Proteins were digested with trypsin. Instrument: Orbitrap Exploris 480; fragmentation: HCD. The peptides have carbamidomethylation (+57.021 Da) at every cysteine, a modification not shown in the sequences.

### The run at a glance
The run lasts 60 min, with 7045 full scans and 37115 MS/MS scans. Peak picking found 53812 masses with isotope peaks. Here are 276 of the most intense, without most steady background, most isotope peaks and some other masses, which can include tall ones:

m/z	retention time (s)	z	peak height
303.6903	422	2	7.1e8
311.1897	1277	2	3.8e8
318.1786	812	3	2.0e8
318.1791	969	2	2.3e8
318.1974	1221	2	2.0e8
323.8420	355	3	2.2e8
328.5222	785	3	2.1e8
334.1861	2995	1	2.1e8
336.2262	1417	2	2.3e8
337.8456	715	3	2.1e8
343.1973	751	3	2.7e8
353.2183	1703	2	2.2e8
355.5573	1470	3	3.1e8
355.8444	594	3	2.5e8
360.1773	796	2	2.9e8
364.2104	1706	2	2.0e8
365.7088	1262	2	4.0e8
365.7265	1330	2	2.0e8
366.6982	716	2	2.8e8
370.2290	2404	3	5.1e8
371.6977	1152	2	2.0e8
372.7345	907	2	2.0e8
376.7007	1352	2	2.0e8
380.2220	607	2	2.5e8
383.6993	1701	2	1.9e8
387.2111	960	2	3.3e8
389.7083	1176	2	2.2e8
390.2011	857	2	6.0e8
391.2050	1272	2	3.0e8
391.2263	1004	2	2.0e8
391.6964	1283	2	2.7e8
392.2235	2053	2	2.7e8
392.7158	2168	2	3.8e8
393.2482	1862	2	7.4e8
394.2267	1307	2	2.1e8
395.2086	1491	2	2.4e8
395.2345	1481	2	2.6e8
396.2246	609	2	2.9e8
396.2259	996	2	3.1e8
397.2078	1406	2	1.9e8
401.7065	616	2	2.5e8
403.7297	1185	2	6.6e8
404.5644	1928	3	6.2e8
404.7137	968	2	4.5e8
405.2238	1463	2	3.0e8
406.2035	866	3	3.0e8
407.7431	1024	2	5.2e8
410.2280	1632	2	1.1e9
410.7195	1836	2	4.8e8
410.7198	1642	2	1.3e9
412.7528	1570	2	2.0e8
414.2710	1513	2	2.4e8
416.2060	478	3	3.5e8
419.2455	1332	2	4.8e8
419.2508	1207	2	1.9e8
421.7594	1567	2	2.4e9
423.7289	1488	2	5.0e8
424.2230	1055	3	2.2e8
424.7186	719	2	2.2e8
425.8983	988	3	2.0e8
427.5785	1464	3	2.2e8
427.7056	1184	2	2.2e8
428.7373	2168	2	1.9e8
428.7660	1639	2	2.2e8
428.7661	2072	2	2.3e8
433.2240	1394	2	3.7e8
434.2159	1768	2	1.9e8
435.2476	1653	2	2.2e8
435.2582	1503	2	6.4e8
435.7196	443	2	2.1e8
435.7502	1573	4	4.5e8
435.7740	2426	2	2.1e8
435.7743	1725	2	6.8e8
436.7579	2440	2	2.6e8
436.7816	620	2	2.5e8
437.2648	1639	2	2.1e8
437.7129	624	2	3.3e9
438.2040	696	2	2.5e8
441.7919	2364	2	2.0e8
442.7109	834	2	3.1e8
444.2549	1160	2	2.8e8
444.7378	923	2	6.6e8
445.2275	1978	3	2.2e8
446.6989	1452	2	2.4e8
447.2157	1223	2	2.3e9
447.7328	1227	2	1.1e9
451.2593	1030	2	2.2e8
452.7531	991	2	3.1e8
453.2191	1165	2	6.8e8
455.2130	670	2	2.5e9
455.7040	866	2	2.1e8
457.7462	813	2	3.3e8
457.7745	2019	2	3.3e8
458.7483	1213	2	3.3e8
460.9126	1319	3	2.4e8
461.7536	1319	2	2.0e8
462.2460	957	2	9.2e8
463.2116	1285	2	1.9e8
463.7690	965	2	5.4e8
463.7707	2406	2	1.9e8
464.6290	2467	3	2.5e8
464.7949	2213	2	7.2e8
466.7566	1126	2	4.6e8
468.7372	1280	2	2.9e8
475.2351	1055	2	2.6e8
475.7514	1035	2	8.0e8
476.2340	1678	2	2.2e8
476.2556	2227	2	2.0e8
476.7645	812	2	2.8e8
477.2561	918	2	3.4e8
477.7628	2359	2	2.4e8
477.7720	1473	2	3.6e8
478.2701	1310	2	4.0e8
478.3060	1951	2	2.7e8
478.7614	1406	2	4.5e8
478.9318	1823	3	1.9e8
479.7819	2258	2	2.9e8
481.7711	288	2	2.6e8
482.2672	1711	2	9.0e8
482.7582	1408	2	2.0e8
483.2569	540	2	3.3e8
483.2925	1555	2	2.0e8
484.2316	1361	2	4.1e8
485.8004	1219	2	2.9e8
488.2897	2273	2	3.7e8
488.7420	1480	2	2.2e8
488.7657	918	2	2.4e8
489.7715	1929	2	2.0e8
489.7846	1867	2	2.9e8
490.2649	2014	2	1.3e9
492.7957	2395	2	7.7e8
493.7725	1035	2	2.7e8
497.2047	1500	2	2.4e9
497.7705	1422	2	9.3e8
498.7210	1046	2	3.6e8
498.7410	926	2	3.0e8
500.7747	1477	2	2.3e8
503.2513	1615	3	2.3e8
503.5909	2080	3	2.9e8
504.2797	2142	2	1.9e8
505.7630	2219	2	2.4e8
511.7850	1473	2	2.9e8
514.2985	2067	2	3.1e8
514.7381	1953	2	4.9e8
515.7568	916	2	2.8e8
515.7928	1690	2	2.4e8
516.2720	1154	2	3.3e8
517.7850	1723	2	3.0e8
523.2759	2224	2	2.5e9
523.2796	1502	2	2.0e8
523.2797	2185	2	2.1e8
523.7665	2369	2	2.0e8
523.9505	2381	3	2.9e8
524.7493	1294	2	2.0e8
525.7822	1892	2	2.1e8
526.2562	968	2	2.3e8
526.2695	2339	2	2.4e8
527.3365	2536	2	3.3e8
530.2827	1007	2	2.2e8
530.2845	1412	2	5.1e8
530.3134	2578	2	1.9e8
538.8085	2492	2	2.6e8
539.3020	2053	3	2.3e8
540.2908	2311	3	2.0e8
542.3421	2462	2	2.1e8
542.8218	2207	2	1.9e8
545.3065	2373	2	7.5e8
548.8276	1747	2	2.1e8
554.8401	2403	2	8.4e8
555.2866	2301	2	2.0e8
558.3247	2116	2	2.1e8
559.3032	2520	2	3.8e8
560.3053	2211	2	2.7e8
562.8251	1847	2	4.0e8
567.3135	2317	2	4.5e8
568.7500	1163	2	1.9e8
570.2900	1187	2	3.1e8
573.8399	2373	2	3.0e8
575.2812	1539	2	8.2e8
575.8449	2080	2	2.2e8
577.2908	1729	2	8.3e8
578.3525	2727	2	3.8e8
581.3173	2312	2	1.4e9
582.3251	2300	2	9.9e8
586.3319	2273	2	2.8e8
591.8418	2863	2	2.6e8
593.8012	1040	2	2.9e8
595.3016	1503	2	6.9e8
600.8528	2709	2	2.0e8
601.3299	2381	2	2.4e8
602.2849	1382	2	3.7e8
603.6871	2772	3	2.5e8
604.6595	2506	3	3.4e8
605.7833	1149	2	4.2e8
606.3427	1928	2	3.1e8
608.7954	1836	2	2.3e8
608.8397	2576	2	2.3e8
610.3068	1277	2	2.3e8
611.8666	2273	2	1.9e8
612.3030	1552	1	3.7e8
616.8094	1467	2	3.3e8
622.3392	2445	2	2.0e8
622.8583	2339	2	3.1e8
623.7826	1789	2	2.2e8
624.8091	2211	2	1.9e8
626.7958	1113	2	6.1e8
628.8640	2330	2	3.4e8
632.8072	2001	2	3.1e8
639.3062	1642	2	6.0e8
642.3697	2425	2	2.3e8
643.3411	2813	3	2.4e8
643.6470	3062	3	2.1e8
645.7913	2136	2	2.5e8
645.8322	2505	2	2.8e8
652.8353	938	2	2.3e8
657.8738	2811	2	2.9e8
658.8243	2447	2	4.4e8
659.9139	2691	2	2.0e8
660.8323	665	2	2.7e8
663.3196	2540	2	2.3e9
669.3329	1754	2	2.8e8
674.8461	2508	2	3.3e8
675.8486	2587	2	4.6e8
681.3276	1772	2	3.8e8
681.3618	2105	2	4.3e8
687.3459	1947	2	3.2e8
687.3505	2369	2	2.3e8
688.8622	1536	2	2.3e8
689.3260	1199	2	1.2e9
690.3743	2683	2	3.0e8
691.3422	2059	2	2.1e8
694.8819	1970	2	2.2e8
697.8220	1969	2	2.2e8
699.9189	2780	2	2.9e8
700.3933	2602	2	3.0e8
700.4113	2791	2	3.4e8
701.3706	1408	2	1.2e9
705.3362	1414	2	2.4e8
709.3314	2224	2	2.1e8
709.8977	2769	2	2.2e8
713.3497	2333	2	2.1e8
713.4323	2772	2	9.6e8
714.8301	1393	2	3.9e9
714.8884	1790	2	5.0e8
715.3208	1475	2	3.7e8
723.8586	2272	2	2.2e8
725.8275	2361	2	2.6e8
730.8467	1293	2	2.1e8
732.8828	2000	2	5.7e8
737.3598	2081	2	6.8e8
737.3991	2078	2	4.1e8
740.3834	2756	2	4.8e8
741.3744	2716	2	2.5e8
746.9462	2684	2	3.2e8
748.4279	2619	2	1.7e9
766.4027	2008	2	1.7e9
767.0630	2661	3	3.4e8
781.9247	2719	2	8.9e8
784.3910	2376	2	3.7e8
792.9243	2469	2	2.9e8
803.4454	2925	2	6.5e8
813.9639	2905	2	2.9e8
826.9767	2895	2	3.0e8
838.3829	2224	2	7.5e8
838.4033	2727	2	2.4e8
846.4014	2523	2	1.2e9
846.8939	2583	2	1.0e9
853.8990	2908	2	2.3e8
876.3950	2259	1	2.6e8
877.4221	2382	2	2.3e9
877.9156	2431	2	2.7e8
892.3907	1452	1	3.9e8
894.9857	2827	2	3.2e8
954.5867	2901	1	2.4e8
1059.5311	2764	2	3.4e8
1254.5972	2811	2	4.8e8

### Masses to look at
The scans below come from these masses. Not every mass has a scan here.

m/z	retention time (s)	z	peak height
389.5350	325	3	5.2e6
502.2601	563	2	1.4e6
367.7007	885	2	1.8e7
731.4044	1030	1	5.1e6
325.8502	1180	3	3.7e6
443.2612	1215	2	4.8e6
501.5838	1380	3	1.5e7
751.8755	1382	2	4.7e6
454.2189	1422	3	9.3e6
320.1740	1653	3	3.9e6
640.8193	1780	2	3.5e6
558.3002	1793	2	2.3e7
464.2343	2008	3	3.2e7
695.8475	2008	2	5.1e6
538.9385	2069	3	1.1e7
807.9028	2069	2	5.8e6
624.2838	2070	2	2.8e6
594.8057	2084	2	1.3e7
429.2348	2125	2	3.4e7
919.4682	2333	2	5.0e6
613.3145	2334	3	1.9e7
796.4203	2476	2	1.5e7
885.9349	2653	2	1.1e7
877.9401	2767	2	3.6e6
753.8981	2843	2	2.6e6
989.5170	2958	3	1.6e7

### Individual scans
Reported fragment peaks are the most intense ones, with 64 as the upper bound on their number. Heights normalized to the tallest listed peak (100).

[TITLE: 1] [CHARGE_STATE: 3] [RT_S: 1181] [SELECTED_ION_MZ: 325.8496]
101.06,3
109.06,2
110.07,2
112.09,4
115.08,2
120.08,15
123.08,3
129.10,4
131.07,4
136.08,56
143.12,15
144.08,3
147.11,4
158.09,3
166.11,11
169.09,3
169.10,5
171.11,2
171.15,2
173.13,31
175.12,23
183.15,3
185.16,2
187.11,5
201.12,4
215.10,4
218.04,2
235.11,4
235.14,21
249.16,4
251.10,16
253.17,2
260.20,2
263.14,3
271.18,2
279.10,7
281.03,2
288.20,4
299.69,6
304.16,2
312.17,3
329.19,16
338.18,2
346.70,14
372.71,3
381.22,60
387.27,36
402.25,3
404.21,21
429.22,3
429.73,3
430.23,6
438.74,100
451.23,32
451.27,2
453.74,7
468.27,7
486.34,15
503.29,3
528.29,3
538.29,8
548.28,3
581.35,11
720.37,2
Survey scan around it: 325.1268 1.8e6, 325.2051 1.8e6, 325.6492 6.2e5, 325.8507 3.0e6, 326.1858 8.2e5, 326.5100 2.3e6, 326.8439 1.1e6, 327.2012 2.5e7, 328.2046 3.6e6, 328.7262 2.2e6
Peptide matches:
  VDYLRPGR | 99%
Matched peaks:
438.74,y7^2
381.22,y6^2
136.08,Y immonium
175.12,y1
251.10,int. DY-28
329.19,y3
581.35,y5-17
279.10,int. DY
468.27,y4-17
299.69,y5^2
430.23,y7-17^2
187.11,a2
112.09,R-17 immonium
215.10,b2
429.73,y7-18^2
548.28,int. DYLR
312.17,y3-17
158.09,y1-17

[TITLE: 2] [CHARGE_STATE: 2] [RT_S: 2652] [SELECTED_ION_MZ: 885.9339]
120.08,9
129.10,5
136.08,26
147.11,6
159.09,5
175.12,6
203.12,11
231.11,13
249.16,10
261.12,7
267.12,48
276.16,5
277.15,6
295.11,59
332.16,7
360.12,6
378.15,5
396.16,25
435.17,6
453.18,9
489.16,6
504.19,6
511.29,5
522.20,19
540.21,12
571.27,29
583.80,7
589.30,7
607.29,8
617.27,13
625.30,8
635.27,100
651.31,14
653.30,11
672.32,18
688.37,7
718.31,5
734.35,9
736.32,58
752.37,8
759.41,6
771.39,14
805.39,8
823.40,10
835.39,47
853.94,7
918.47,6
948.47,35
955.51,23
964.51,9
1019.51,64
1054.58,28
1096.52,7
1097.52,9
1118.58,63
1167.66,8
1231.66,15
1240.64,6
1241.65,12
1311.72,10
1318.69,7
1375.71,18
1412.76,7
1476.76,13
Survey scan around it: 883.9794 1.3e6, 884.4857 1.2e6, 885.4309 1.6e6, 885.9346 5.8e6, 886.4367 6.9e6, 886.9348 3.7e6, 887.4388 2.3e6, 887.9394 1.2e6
Peptide matches:
  M(+15.99)FTGSIVAIVTPM(+15.99)DEK | 65%
  M(+15.99)FTGSIVALVTPM(+15.99)DEK | 30%
The sequence fits with Ile and with Leu.
Matched peaks, assuming the first:
635.27,y5
1019.51,y9
1118.58,y10
295.11,b2
736.32,y6
267.12,a2
835.39,y7
948.47,y8
571.27,y5-64
1054.58,y10-64
396.16,b3
955.51,y9-64
522.20,b5-18
1375.71,y13
672.32,y6-64
1231.66,y11
771.39,y7-64
1476.76,y14
231.11,b2-64
540.21,b5
653.30,b6
1311.72,y13-64
823.40,b8
453.18,b4
120.08,F immonium
734.35,b7-18
752.37,b7
625.30,a6
805.39,b8-18
1167.66,y11-64
688.37,y13^2
1318.69,y12
332.16,b3-64
589.30,b6-64
853.94,precursor-64^2
1412.76,y14-64
435.17,b4-18
918.47,b9-18
147.11,y1
759.41,b8-64
360.12,int. PM(+15.99)D
489.16,int. PM(+15.99)DE
276.16,y2
718.31,y6-18
378.15,b3-18
129.10,y1-18

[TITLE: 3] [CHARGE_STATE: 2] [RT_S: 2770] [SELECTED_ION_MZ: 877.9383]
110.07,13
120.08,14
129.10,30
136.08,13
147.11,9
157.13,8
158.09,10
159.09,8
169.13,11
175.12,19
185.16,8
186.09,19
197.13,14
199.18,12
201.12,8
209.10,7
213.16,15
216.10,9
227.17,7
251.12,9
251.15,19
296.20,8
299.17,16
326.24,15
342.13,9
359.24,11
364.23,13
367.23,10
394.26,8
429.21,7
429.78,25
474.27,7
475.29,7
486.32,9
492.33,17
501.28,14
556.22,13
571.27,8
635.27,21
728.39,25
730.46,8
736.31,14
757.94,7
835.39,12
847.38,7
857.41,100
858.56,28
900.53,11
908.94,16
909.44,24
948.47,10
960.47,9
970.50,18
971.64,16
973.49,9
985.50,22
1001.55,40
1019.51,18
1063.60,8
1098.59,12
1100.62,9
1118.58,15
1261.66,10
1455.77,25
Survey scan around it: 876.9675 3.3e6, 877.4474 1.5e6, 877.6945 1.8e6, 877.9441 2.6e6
Peptide matches:
  MFTGSIVAIVTPM(+15.99)DEK | 60%
  MFTGSIVALVTPM(+15.99)DEK | 30%
The sequence fits with Ile and with Leu.
Matched peaks, assuming the first:
1001.55,b10-18
129.10,y1-18
635.27,y5
1019.51,y9
1118.58,y10
120.08,F immonium
736.31,y6
835.39,y7
948.47,y8
251.12,a2
147.11,y1
571.27,y5-64

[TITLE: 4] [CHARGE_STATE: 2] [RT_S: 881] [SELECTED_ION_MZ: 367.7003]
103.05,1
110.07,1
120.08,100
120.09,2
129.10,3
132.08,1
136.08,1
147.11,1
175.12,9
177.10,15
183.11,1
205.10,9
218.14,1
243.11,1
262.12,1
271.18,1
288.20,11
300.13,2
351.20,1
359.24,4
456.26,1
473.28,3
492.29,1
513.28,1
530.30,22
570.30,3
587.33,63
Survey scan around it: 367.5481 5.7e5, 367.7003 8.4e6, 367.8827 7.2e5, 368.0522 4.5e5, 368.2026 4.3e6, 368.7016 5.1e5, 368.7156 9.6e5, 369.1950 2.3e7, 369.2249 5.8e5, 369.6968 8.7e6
Peptide matches:
  FGGNAIR | 99%
Matched peaks:
120.08,F immonium
587.33,y6
530.30,y5
177.10,a2
288.20,y2
175.12,y1
205.10,b2
359.24,y3
473.28,y4
570.30,y6-17
300.13,int. GGNA
271.18,y2-17
262.12,b3
243.11,int. GNA
513.28,y5-17
456.26,y4-17

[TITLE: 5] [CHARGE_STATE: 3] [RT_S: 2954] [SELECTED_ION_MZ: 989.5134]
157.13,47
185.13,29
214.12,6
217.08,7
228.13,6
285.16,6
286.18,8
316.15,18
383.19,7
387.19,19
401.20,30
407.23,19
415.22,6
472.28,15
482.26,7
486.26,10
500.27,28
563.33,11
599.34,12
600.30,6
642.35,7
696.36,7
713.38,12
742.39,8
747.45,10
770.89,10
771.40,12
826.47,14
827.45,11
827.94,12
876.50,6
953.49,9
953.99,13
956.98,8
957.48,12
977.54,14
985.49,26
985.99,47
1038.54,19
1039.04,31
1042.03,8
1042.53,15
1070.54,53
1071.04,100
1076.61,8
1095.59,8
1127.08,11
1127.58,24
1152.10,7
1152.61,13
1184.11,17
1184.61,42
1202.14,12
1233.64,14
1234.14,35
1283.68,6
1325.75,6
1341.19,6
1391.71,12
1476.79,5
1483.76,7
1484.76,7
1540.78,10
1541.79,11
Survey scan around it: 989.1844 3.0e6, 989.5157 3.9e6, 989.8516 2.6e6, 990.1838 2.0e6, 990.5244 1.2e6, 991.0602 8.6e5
Peptide matches:
  AITDVVNIGIGGSDLGPYM(+15.99)VTEALRPYK as its M+1 isotope | 85%
  something unlisted | 15%
Matched peaks:
1071.04,y20^2 13C
1070.54,y20^2
157.13,a2
985.99,y18^2 13C
1184.61,y22^2 13C
1234.14,y23^2 13C
1039.04,y20-64^2 13C
401.20,b4
185.13,b2
500.27,b5
985.49,y18^2
1127.58,y21^2 13C
1038.54,y20-64^2
407.23,y3
316.15,int. TDV
1184.11,y22^2
472.28,a5
1042.53,y19^2 13C
1233.64,y23^2
826.47,b8
977.54,y8
953.99,y18-64^2 13C
1152.61,y22-64^2 13C
713.38,b7
957.48,y17^2 13C
599.34,b6
771.40,y13^2 13C
563.33,y4
1127.08,y21^2
1541.79,y13 13C
1540.78,y13
747.45,y6
770.89,y13^2
953.49,y18-64^2
1076.61,y9
286.18,b3
956.98,y17^2
1042.03,y19^2
742.39,y12^2
1152.10,y22-64^2
383.19,b4-18
1484.76,y12 13C
217.08,int. TD
696.36,b7-17
1483.76,y12
482.26,b5-18
285.16,int. NIG
876.50,y7
228.13,int. NI
214.12,int. VN
415.22,int. TDVV
1476.79,y13-64

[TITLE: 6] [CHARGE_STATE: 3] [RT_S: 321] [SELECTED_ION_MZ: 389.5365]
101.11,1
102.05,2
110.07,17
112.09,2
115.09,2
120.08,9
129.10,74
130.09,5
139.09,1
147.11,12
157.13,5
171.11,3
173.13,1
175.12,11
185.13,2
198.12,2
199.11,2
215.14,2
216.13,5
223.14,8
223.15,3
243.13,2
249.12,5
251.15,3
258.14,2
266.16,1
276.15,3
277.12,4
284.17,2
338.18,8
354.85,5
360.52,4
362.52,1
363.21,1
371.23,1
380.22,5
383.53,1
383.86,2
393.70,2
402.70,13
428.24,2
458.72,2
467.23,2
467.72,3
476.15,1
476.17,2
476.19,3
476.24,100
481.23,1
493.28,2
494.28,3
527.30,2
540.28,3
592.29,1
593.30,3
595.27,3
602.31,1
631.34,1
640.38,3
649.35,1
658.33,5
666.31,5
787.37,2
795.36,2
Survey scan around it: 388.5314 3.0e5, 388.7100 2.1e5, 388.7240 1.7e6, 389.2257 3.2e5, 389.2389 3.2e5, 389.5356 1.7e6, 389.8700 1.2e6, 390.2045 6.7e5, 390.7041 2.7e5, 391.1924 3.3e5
Peptide matches:
  SKFETENRR | 99%
Matched peaks:
476.24,y7^2
402.70,y6^2
175.12,y1
120.08,F immonium
338.18,y5^2
223.14,y3^2
658.33,y5-17
216.13,b2
249.12,int. FE-28
360.52,y8^3
277.12,int. FE
540.28,y8^2
467.72,y7-17^2
593.30,b5
112.09,R-17 immonium
102.05,E immonium
383.86,precursor-17^3
393.70,y6-18^2
787.37,y6-17
199.11,b2-17
198.12,b2-18
428.24,y3-17
467.23,y7-18^2
101.11,K immonium
383.53,precursor-18^3
363.21,b3

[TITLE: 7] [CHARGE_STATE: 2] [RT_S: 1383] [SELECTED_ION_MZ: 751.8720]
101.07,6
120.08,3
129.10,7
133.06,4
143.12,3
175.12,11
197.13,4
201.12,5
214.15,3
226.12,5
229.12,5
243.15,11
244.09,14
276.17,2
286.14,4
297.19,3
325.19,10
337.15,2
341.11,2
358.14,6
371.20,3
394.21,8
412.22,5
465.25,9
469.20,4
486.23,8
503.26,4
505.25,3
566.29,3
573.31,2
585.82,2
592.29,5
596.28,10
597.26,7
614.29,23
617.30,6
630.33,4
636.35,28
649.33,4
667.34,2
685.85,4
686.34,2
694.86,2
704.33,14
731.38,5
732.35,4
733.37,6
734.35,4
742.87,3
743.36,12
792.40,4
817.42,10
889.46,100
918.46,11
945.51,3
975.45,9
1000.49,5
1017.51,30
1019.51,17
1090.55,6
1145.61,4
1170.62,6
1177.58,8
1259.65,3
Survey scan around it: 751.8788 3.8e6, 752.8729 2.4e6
Peptide matches:
  DQNKQPSLSGCLR | 99%
Matched peaks:
889.46,y8
1017.51,y9
614.29,b5
244.09,b2
743.36,precursor-17^2
175.12,y1
243.15,int. NK
596.28,b5-18
486.23,b4
597.26,b5-17
358.14,b3
101.07,Q immonium
201.12,int. SL
592.29,y5
1000.49,y9-17
226.12,int. QP
685.85,y12-17^2
1145.61,y10
469.20,b4-17
792.40,y7
630.33,y11^2
1259.65,y11
505.25,y4
371.20,int. QNK
742.87,precursor-18^2
341.11,b3-17
573.31,y10^2

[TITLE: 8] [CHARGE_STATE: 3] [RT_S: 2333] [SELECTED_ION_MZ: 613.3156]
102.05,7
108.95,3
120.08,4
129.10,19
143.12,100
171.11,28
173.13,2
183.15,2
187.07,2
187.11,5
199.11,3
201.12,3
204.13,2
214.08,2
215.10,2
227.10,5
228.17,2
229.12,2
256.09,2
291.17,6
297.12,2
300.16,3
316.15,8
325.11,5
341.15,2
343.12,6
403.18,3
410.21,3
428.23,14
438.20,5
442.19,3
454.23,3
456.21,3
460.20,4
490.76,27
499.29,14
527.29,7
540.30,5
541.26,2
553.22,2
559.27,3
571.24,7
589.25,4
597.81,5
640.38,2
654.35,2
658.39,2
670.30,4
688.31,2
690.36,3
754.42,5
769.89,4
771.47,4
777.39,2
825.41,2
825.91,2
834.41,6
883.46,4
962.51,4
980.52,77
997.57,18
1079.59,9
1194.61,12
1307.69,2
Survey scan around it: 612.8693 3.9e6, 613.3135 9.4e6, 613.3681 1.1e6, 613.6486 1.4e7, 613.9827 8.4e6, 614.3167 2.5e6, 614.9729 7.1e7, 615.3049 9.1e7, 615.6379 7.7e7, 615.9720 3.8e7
Peptide matches:
  GIEGSSLDVPENIVHSGK | 99%
Matched peaks:
143.12,a2
980.52,y9
171.11,b2
490.76,y9^2
129.10,y1-18
428.23,y4
1194.61,y11
1079.59,y10
316.15,int. SLD
527.29,y5
102.05,E immonium
291.17,y3
834.41,y16^2
597.81,y11^2
227.10,int. PE
540.30,y10^2
754.42,y7
187.11,y2-17
769.89,y15^2
883.46,y8
962.51,y9-18
300.16,b3
690.36,int. PENIVH
403.18,int. SSLD
454.23,int. PENI
199.11,int. PE-28
201.12,int. SL
825.91,y16-17^2
341.15,int. PEN
173.13,int. SL-28
654.35,y12^2
825.41,y16-18^2
229.12,int. LD
640.38,y6
1307.69,y12
187.07,int. EG
204.13,y2
215.10,int. DV

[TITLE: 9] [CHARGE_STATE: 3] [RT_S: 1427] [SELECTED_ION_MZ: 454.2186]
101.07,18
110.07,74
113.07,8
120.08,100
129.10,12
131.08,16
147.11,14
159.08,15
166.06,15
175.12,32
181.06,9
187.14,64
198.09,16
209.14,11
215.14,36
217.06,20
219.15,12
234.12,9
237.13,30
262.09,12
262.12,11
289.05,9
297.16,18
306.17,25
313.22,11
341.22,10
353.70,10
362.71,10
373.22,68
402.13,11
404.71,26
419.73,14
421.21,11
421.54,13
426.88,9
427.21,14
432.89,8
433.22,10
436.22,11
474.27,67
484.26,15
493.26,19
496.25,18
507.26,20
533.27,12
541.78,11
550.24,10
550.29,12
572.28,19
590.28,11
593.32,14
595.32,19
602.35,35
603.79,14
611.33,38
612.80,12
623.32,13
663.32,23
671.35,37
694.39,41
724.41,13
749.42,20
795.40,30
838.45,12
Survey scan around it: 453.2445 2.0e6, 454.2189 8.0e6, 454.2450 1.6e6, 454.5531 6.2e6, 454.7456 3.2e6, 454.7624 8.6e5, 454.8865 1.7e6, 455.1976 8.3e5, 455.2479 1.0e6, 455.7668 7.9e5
Peptide matches:
  M(+15.99)NNFNLHTPTR | 99%
Matched peaks:
120.08,F immonium
110.07,H immonium
373.22,y3
474.27,y4
611.33,y5
175.12,y1
306.17,y5^2
493.26,y8^2
297.16,y5-18^2
198.09,b2-64
484.26,y8-18^2
419.73,y7^2
593.32,y5-18
724.41,y6
262.09,b2
838.45,y7
550.29,y9^2
262.12,int. NF
541.78,y9-17^2
433.22,precursor-64^3 13C
353.70,y6-18^2
362.71,y6^2
234.12,int. NF-28
432.89,precursor-64^3

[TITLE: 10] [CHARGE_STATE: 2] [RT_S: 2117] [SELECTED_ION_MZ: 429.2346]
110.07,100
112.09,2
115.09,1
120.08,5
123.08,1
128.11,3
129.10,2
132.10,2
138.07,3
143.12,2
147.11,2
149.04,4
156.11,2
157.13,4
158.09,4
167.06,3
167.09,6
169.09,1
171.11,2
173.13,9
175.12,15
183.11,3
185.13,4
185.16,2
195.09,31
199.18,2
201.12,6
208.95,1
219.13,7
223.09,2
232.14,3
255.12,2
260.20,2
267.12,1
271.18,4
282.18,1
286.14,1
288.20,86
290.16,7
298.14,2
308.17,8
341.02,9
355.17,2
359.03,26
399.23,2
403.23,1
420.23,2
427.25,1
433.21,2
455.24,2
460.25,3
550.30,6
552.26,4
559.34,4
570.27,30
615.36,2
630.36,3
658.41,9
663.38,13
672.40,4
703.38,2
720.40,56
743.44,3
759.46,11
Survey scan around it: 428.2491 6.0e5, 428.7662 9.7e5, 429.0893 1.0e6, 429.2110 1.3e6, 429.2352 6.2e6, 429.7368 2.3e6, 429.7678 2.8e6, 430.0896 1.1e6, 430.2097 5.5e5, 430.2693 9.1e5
Peptide matches:
  HGLFDLR | 99%
Matched peaks:
110.07,H immonium
288.20,y2
720.40,y6
195.09,b2
570.27,b5
175.12,y1
663.38,y5
308.17,b3
290.16,b3-18
550.30,y4
167.09,a2
120.08,F immonium
552.26,b5-18
271.18,y2-17
158.09,y1-17
455.24,b4
171.11,int. GL
420.23,precursor-18^2
433.21,int. GLFD
143.12,int. GL-28
703.38,y6-17
112.09,R-17 immonium
427.25,a4
403.23,y3

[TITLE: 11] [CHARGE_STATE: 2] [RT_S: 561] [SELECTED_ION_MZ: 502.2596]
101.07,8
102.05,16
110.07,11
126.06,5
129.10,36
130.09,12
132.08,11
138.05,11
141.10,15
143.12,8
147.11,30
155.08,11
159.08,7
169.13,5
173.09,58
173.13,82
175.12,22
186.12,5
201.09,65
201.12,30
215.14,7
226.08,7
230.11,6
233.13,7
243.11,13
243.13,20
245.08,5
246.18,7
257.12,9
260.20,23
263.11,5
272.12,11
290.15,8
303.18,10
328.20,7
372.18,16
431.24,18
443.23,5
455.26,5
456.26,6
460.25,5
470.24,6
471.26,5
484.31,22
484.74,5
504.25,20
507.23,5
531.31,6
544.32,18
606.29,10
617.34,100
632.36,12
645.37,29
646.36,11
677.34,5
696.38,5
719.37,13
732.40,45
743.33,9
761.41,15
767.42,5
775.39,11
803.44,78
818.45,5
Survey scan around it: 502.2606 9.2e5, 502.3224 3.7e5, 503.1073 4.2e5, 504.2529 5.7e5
Peptide matches:
  AEASTLQQR | 99%
Matched peaks:
803.44,y7
201.09,b2
173.09,a2
732.40,y6
645.37,y5
175.12,y1
431.24,y3
544.32,y4
102.05,E immonium
272.12,b3
303.18,y2
101.07,Q immonium
471.26,int. TLQQ

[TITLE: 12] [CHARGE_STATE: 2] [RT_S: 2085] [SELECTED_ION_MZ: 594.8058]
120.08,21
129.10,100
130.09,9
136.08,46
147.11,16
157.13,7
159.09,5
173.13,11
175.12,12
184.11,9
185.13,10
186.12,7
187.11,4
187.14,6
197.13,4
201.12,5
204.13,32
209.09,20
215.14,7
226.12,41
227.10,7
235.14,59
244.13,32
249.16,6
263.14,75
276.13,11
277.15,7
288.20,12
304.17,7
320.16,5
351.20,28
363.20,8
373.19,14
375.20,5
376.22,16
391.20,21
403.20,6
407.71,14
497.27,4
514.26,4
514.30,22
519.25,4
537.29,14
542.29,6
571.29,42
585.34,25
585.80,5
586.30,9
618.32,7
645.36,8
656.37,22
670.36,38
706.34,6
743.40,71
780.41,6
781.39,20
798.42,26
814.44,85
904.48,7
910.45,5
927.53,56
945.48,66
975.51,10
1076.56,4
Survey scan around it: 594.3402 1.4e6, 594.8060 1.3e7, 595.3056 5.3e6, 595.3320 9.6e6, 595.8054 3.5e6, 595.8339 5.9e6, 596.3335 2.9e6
Peptide matches:
  DKFQVGYFGK | 99%
Matched peaks:
129.10,y1-18
945.48,y8
136.08,Y immonium
571.29,y5
226.12,b2-18
670.36,y6
244.13,b2
204.13,y2
351.20,y3
798.42,y7
391.20,b3
120.08,F immonium
781.39,y7-17
147.11,y1
373.19,b3-18
537.29,y9^2
276.13,int. FQ
586.30,precursor-17^2
130.09,y1-17
363.20,a3
186.12,y2-18
227.10,b2-17
618.32,b5
320.16,int. VGY
375.20,int. FQV
585.80,precursor-18^2
519.25,b4
187.11,y2-17
514.26,y4
Probably mixed in: VYLASAAPEIR, charge 2, m/z 595.33; its peaks: y1 175.12, b2 263.14, y2 288.20, b3 376.22, y4 514.30, y5 585.34, y6 656.37, y7 743.40, y8 814.44, y9 927.53

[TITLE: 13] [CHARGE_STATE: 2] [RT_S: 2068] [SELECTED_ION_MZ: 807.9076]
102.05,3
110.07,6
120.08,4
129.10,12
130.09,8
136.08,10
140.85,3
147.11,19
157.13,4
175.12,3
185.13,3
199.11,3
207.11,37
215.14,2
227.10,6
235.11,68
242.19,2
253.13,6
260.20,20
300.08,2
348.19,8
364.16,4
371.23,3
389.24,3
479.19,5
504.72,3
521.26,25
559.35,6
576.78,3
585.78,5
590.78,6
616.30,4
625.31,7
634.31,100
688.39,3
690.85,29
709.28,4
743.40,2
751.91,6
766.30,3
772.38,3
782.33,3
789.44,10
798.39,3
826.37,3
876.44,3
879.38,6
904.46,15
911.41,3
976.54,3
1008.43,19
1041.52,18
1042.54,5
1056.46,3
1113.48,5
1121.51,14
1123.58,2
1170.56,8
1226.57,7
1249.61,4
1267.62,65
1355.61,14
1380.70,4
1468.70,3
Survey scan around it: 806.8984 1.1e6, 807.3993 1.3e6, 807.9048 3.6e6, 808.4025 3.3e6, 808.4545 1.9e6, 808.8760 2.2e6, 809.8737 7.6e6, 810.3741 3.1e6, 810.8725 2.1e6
Peptide matches:
  AYLPEHDTEGLEIK | 99%
Matched peaks:
634.31,y11^2
235.11,b2
1267.62,y11
207.11,a2
690.85,y12^2
521.26,y9^2
260.20,y2
147.11,y1
1041.52,y9
904.46,y8
1355.61,b12
129.10,y1-18
136.08,Y immonium
789.44,y7
1170.56,y10
348.19,b3
130.09,y1-17
625.31,y11-18^2
1226.57,b11
227.10,int. PE
110.07,H immonium
559.35,y5
1113.48,b10
479.19,int. PEHD
585.78,y10^2
364.16,int. PEH
709.28,int. PEHDTE
1249.61,y11-18
1380.70,y12
576.78,y10-18^2
389.24,y3
199.11,int. PE-28
371.23,y3-18
688.39,y6
102.05,E immonium
1056.46,b9
1468.70,b13
826.37,b7
772.38,y13^2
242.19,y2-18

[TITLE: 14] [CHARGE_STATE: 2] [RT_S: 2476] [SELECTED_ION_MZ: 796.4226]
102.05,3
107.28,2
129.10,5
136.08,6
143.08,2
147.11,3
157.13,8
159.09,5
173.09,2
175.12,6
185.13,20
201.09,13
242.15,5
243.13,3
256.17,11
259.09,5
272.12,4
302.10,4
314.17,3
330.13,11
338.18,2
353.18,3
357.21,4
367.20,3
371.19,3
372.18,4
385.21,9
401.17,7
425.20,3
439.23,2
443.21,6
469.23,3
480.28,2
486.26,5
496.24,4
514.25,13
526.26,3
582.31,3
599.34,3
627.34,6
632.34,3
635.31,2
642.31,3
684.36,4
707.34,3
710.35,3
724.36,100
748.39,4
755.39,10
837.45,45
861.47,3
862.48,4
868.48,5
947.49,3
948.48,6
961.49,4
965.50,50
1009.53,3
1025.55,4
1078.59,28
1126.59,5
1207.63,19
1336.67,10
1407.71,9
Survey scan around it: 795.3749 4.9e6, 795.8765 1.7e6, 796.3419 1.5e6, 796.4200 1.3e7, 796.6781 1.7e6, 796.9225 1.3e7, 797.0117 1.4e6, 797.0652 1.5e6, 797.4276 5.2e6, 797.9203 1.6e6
Peptide matches:
  LAAEELQLPTSTYR | 99%
Matched peaks:
724.36,y6
965.50,y8
837.45,y7
1078.59,y9
185.13,b2
1207.63,y10
514.25,b5
201.09,int. AE
256.17,b3
330.13,int. AEE
755.39,b7
1336.67,y11
1407.71,y12
385.21,b4
157.13,a2
401.17,int. AAEE
136.08,Y immonium
443.21,int. AEEL
627.34,b6
948.48,y8-17
175.12,y1
259.09,int. EE
486.26,a5
868.48,b8
242.15,int. LQ
496.24,b5-18
372.18,int. EEL
272.12,int. AAE
357.21,a4
371.19,int. ELQ
599.34,a6
102.05,E immonium
243.13,int. EL
707.34,y6-17
367.20,b4-18
947.49,y8-18
353.18,int. ELQ-18
526.26,y4
338.18,y2
173.09,int. AE-28
143.08,int. AA
439.23,y3

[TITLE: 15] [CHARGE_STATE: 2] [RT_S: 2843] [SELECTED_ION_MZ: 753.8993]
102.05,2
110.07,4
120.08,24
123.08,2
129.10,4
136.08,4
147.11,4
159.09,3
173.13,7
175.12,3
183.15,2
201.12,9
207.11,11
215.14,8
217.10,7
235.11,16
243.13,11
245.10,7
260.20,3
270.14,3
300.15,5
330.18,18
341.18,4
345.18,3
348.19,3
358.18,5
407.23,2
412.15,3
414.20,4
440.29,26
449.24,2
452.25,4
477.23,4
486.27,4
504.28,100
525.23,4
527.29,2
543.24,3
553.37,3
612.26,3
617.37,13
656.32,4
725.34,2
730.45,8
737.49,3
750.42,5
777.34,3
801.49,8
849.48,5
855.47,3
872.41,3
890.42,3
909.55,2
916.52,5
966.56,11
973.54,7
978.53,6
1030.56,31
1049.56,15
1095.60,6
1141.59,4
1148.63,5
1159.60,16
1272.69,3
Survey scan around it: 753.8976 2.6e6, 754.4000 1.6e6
Peptide matches:
  FSLEGGDALIPM(+15.99)LK | 99%
Matched peaks:
504.28,y4
1030.56,y10
440.29,y4-64
120.08,F immonium
330.18,b3-18
235.11,b2
1159.60,y11
617.37,y5
966.56,y10-64
243.13,int. LE
207.11,a2
201.12,int. SL
801.49,y7
215.14,int. LE-28
730.45,y6
245.10,int. PM(+15.99)
173.13,int. SL-28
973.54,y9
217.10,b2-18
1095.60,y11-64
916.52,y8
358.18,int. IPM(+15.99)
300.15,int. LEG
477.23,b4
147.11,y1
486.27,y4-18
129.10,y1-18
1141.59,y11-18
1272.69,y12
348.19,b3
890.42,b9
260.20,y2
872.41,b9-18
777.34,b8
553.37,y5-64
737.49,y7-64
102.05,E immonium
449.24,a4
407.23,y3

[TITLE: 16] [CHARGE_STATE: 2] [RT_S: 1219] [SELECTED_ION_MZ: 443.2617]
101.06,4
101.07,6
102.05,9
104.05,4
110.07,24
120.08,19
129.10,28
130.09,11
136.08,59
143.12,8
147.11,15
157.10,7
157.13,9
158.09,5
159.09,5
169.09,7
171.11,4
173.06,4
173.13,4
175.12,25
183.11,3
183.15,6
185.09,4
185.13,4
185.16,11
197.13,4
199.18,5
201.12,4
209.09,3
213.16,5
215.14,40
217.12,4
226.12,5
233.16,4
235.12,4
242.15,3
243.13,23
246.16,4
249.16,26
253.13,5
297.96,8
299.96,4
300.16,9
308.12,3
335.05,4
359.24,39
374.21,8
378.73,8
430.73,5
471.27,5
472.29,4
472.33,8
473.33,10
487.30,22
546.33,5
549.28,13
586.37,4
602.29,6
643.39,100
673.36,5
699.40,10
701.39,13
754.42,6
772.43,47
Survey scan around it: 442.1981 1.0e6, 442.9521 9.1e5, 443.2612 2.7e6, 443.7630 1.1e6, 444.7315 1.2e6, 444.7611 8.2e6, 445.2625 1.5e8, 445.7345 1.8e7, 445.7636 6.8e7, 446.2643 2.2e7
Peptide matches:
  IQ(+0.98)GVIQAR | 99%
Matched peaks:
643.39,y6
772.43,y7
215.14,a2
175.12,y1
243.13,b2
487.30,y4
300.16,b3
374.21,y3
101.07,Q immonium
158.09,y1-17
246.16,y2
586.37,y5

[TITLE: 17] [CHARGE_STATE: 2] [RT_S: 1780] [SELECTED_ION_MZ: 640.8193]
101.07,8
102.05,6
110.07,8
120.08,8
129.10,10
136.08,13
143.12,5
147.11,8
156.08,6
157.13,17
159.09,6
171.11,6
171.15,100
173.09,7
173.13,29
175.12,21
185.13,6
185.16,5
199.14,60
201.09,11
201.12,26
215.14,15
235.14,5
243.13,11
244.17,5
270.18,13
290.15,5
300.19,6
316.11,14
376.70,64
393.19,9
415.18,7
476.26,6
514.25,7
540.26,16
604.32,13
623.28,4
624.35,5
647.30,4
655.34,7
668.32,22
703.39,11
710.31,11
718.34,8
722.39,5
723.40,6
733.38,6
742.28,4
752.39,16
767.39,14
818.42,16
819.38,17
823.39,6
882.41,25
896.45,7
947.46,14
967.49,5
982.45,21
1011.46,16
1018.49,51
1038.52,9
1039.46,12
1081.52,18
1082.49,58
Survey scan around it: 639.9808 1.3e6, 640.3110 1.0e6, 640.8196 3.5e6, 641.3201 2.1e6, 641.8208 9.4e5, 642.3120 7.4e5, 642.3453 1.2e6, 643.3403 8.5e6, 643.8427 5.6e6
Peptide matches:
  VVAEDVQFAM(+15.99)R | 99%
Matched peaks:
171.15,a2
199.14,b2
1082.49,y9
1018.49,y9-64
882.41,y7
668.32,y5
175.12,y1
1011.46,y8
540.26,y4
818.42,y7-64
947.46,y8-64
316.11,int. AED
767.39,y6
270.18,b3
604.32,y5-64
703.39,y6-64
393.19,y3
120.08,F immonium
101.07,Q immonium
415.18,int. VAED
514.25,b5
102.05,E immonium
476.26,y4-64

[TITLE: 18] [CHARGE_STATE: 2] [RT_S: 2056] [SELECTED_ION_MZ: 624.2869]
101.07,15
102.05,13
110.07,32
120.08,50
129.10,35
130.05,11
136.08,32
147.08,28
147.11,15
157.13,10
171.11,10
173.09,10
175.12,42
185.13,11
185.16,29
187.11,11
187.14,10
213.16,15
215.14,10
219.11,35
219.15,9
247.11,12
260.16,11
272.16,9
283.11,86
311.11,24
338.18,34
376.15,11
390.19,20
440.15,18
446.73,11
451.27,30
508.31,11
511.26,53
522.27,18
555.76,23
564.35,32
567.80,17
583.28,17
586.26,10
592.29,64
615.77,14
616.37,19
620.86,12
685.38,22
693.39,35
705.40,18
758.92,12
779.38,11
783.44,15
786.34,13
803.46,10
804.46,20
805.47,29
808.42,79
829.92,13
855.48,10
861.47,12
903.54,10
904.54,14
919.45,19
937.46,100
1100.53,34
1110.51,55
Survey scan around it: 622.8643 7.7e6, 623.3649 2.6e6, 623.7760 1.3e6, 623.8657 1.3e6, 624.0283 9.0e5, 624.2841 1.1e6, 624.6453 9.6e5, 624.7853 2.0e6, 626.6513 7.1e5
Peptide matches:
  M(+15.99)YEDELIYR | 99%
Matched peaks:
937.46,y7
283.11,a2
808.42,y6
592.29,precursor-64^2
175.12,y1
693.39,y5
1100.53,y8
338.18,y2
136.08,Y immonium
564.35,y4
451.27,y3
311.11,b2
919.45,y7-18
440.15,b3
615.77,precursor-17^2
102.05,E immonium
247.11,b2-64
376.15,b3-64

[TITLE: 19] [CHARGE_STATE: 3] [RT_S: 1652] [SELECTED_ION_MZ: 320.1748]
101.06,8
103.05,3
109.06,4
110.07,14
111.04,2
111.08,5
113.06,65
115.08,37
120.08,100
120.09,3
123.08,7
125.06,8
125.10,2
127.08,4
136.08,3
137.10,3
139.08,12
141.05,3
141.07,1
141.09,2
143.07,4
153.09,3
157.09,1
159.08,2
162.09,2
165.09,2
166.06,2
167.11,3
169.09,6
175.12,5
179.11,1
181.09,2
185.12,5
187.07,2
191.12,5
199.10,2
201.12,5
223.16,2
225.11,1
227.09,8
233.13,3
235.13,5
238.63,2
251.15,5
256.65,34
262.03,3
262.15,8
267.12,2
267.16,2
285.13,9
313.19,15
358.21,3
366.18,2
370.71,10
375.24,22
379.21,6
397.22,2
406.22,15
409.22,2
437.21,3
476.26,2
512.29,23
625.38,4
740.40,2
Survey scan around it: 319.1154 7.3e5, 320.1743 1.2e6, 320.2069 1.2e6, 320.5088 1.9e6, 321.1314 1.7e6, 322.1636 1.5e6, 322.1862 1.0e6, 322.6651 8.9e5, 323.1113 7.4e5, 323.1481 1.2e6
Peptide matches:
  FADIHLSR | 99%
Matched peaks:
120.08,F immonium
256.65,y4^2
512.29,y4
375.24,y3
313.19,y5^2
406.22,y7^2
110.07,H immonium
370.71,y6^2
262.15,y2
175.12,y1
201.12,int. LS
191.12,a2
251.15,int. IH
625.38,y5
437.21,int. ADIH
358.21,y3-17
187.07,int. AD
740.40,y6
223.16,int. IH-28
159.08,int. AD-28
397.22,y7-18^2
366.18,int. DIH

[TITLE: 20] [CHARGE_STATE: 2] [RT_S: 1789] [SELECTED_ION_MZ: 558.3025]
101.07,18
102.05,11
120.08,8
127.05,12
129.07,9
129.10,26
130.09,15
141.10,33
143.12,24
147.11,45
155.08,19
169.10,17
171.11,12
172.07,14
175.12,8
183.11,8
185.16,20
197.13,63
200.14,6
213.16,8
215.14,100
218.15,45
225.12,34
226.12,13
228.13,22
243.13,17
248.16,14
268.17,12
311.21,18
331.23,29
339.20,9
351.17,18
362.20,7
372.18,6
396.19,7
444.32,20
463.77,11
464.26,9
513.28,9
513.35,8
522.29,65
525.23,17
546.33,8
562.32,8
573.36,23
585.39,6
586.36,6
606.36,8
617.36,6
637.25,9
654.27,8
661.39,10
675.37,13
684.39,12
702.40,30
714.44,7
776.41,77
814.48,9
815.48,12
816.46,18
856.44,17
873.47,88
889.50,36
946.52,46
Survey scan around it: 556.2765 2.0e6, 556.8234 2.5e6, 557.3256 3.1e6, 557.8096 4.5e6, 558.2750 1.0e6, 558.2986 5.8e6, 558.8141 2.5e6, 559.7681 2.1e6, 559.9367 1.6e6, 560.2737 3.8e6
Peptide matches:
  ELGNEELLAK | 99%
Matched peaks:
215.14,a2
873.47,y8
147.11,y1
218.15,y2
225.12,b2-18
702.40,y6
331.23,y3
129.10,y1-18
143.12,int. LG-28
573.36,y5
444.32,y4
856.44,y8-17
243.13,b2
525.23,b5-18
130.09,y1-17
172.07,int. GN
171.11,int. LG
684.39,y6-18
102.05,a1
654.27,b6-18
396.19,b4-18
200.14,y2-18
372.18,int. EEL

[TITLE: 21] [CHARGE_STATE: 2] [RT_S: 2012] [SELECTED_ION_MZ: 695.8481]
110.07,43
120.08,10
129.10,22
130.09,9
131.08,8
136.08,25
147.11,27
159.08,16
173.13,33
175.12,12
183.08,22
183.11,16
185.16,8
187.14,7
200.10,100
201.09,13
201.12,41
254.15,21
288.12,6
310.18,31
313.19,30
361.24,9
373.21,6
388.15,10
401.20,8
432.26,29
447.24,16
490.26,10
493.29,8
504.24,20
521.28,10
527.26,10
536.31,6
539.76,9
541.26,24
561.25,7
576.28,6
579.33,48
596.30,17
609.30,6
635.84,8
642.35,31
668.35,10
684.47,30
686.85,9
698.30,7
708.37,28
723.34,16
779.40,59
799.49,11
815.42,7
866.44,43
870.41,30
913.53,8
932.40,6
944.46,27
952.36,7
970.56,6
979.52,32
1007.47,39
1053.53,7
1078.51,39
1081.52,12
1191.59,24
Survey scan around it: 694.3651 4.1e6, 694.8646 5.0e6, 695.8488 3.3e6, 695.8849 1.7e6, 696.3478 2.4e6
Peptide matches:
  AQIAHFFEHYK | 99%
Matched peaks:
200.10,b2
110.07,H immonium
1078.51,y8
1007.47,y7
310.18,y2
870.41,y6
313.19,b3
147.11,y1
944.46,b8
136.08,Y immonium
1191.59,y9
541.26,b9^2
183.08,b2-17
129.10,y1-18
504.24,y7^2
596.30,y9^2
447.24,y3
723.34,y5
1081.52,b9
521.28,b5
120.08,F immonium
668.35,b6
686.85,precursor-18^2
130.09,y1-17
539.76,y8^2
493.29,a5
561.25,int. HFFE
1053.53,a9
815.42,b7
576.28,y4

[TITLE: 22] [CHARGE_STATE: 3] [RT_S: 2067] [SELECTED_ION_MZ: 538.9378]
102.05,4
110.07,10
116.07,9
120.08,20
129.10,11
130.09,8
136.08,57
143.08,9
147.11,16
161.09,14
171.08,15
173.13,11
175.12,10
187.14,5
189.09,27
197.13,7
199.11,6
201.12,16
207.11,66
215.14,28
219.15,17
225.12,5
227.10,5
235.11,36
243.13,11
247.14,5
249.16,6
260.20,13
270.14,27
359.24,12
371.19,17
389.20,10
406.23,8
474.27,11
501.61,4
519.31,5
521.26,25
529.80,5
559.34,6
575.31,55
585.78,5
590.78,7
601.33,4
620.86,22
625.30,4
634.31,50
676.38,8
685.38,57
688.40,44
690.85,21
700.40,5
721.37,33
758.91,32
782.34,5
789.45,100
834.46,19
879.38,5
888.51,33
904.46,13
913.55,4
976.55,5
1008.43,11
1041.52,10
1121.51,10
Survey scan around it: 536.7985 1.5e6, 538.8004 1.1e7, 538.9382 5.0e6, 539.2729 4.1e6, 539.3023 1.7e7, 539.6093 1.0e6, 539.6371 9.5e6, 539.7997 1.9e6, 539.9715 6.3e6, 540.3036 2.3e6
Same neutral mass as scan 13, at another charge and at about the same time. The peaks in common include that scan's y2, y5, y8, y9, y9^2, y10^2, y11^2 and y12^2.
Peptide matches:
  AYLPEHDTEGLEIK | 99%
Matched peaks:
207.11,a2
136.08,Y immonium
634.31,y11^2
235.11,b2
215.14,int. LE-28
521.26,y9^2
690.85,y12^2
147.11,y1
260.20,y2
904.46,y8
243.13,int. LE
129.10,y1-18
1041.52,y9
110.07,H immonium
130.09,y1-17
559.34,y5
199.11,int. PE-28
225.12,int. LE-18
585.78,y10^2
227.10,int. PE
102.05,E immonium
625.30,y11-18^2

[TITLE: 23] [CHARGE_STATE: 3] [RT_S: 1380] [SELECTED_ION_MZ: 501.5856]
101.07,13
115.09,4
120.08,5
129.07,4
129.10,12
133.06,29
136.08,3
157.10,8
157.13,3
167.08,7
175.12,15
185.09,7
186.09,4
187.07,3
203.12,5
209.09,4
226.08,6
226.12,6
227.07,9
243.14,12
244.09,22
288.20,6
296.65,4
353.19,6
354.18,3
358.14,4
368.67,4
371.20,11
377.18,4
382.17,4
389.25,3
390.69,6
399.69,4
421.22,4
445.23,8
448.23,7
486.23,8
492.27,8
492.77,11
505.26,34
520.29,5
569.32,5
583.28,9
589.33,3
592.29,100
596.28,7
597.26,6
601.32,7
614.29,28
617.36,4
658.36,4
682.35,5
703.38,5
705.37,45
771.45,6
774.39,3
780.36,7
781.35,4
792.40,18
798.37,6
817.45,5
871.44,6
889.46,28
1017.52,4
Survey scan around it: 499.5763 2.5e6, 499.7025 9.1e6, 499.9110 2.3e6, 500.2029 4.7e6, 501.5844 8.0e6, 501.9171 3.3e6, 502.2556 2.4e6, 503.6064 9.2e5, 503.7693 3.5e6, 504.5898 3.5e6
Same neutral mass as scan 7, at another charge and at about the same time. Shared peaks include scan 7's b4, b5, y1, y4, y5, y7, y8 and y9.
Peptide matches:
  DQNKQPSLSGCLR | 99%
Matched peaks:
592.29,y5
705.37,y6
505.26,y4
889.46,y8
614.29,b5
244.09,b2
792.40,y7
175.12,y1
101.07,Q immonium
243.14,int. NK
371.20,int. QNK
227.07,b2-17
157.10,int. PS-28
486.23,b4
445.23,y8^2
167.08,int. PS-18
448.23,y3
185.09,int. PS
596.28,b5-18
780.36,b7-18
798.37,b7
597.26,b5-17
226.12,int. QP
871.44,y8-18
390.69,b7-18^2
226.08,b2-18
353.19,y6^2
288.20,y2
781.35,b7-17
296.65,y5^2
358.14,b3
1017.52,y9
399.69,b7^2
774.39,y7-18

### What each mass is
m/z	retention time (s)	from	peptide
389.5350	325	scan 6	SKFETENRR
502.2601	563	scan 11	AEASTLQQR
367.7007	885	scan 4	FGGNAIR
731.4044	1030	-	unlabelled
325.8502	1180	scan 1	VDYLRPGR
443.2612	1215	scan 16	IQ(+0.98)GVIQAR
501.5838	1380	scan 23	DQNKQPSLSGCLR
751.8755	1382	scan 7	DQNKQPSLSGCLR
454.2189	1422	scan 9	M(+15.99)NNFNLHTPTR
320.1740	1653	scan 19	FADIHLSR
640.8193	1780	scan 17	VVAEDVQFAM(+15.99)R
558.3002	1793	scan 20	ELGNEELLAK
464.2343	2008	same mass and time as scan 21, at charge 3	AQIAHFFEHYK
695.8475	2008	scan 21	AQIAHFFEHYK
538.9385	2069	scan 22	AYLPEHDTEGLEIK
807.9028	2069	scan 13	AYLPEHDTEGLEIK
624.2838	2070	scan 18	M(+15.99)YEDELIYR
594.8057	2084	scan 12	DKFQVGYFGK
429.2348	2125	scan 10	HGLFDLR
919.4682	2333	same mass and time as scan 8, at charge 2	GIEGSSLDVPENIVHSGK
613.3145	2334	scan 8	GIEGSSLDVPENIVHSGK
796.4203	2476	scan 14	LAAEELQLPTSTYR
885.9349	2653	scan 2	M(+15.99)FTGSIVAIVTPM(+15.99)DEK (I or L uncertain)
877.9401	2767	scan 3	MFTGSIVAIVTPM(+15.99)DEK (I or L uncertain)
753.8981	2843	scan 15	FSLEGGDALIPM(+15.99)LK
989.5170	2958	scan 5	AITDVVNIGIGGSDLGPYM(+15.99)VTEALRPYK as its M+1 isotope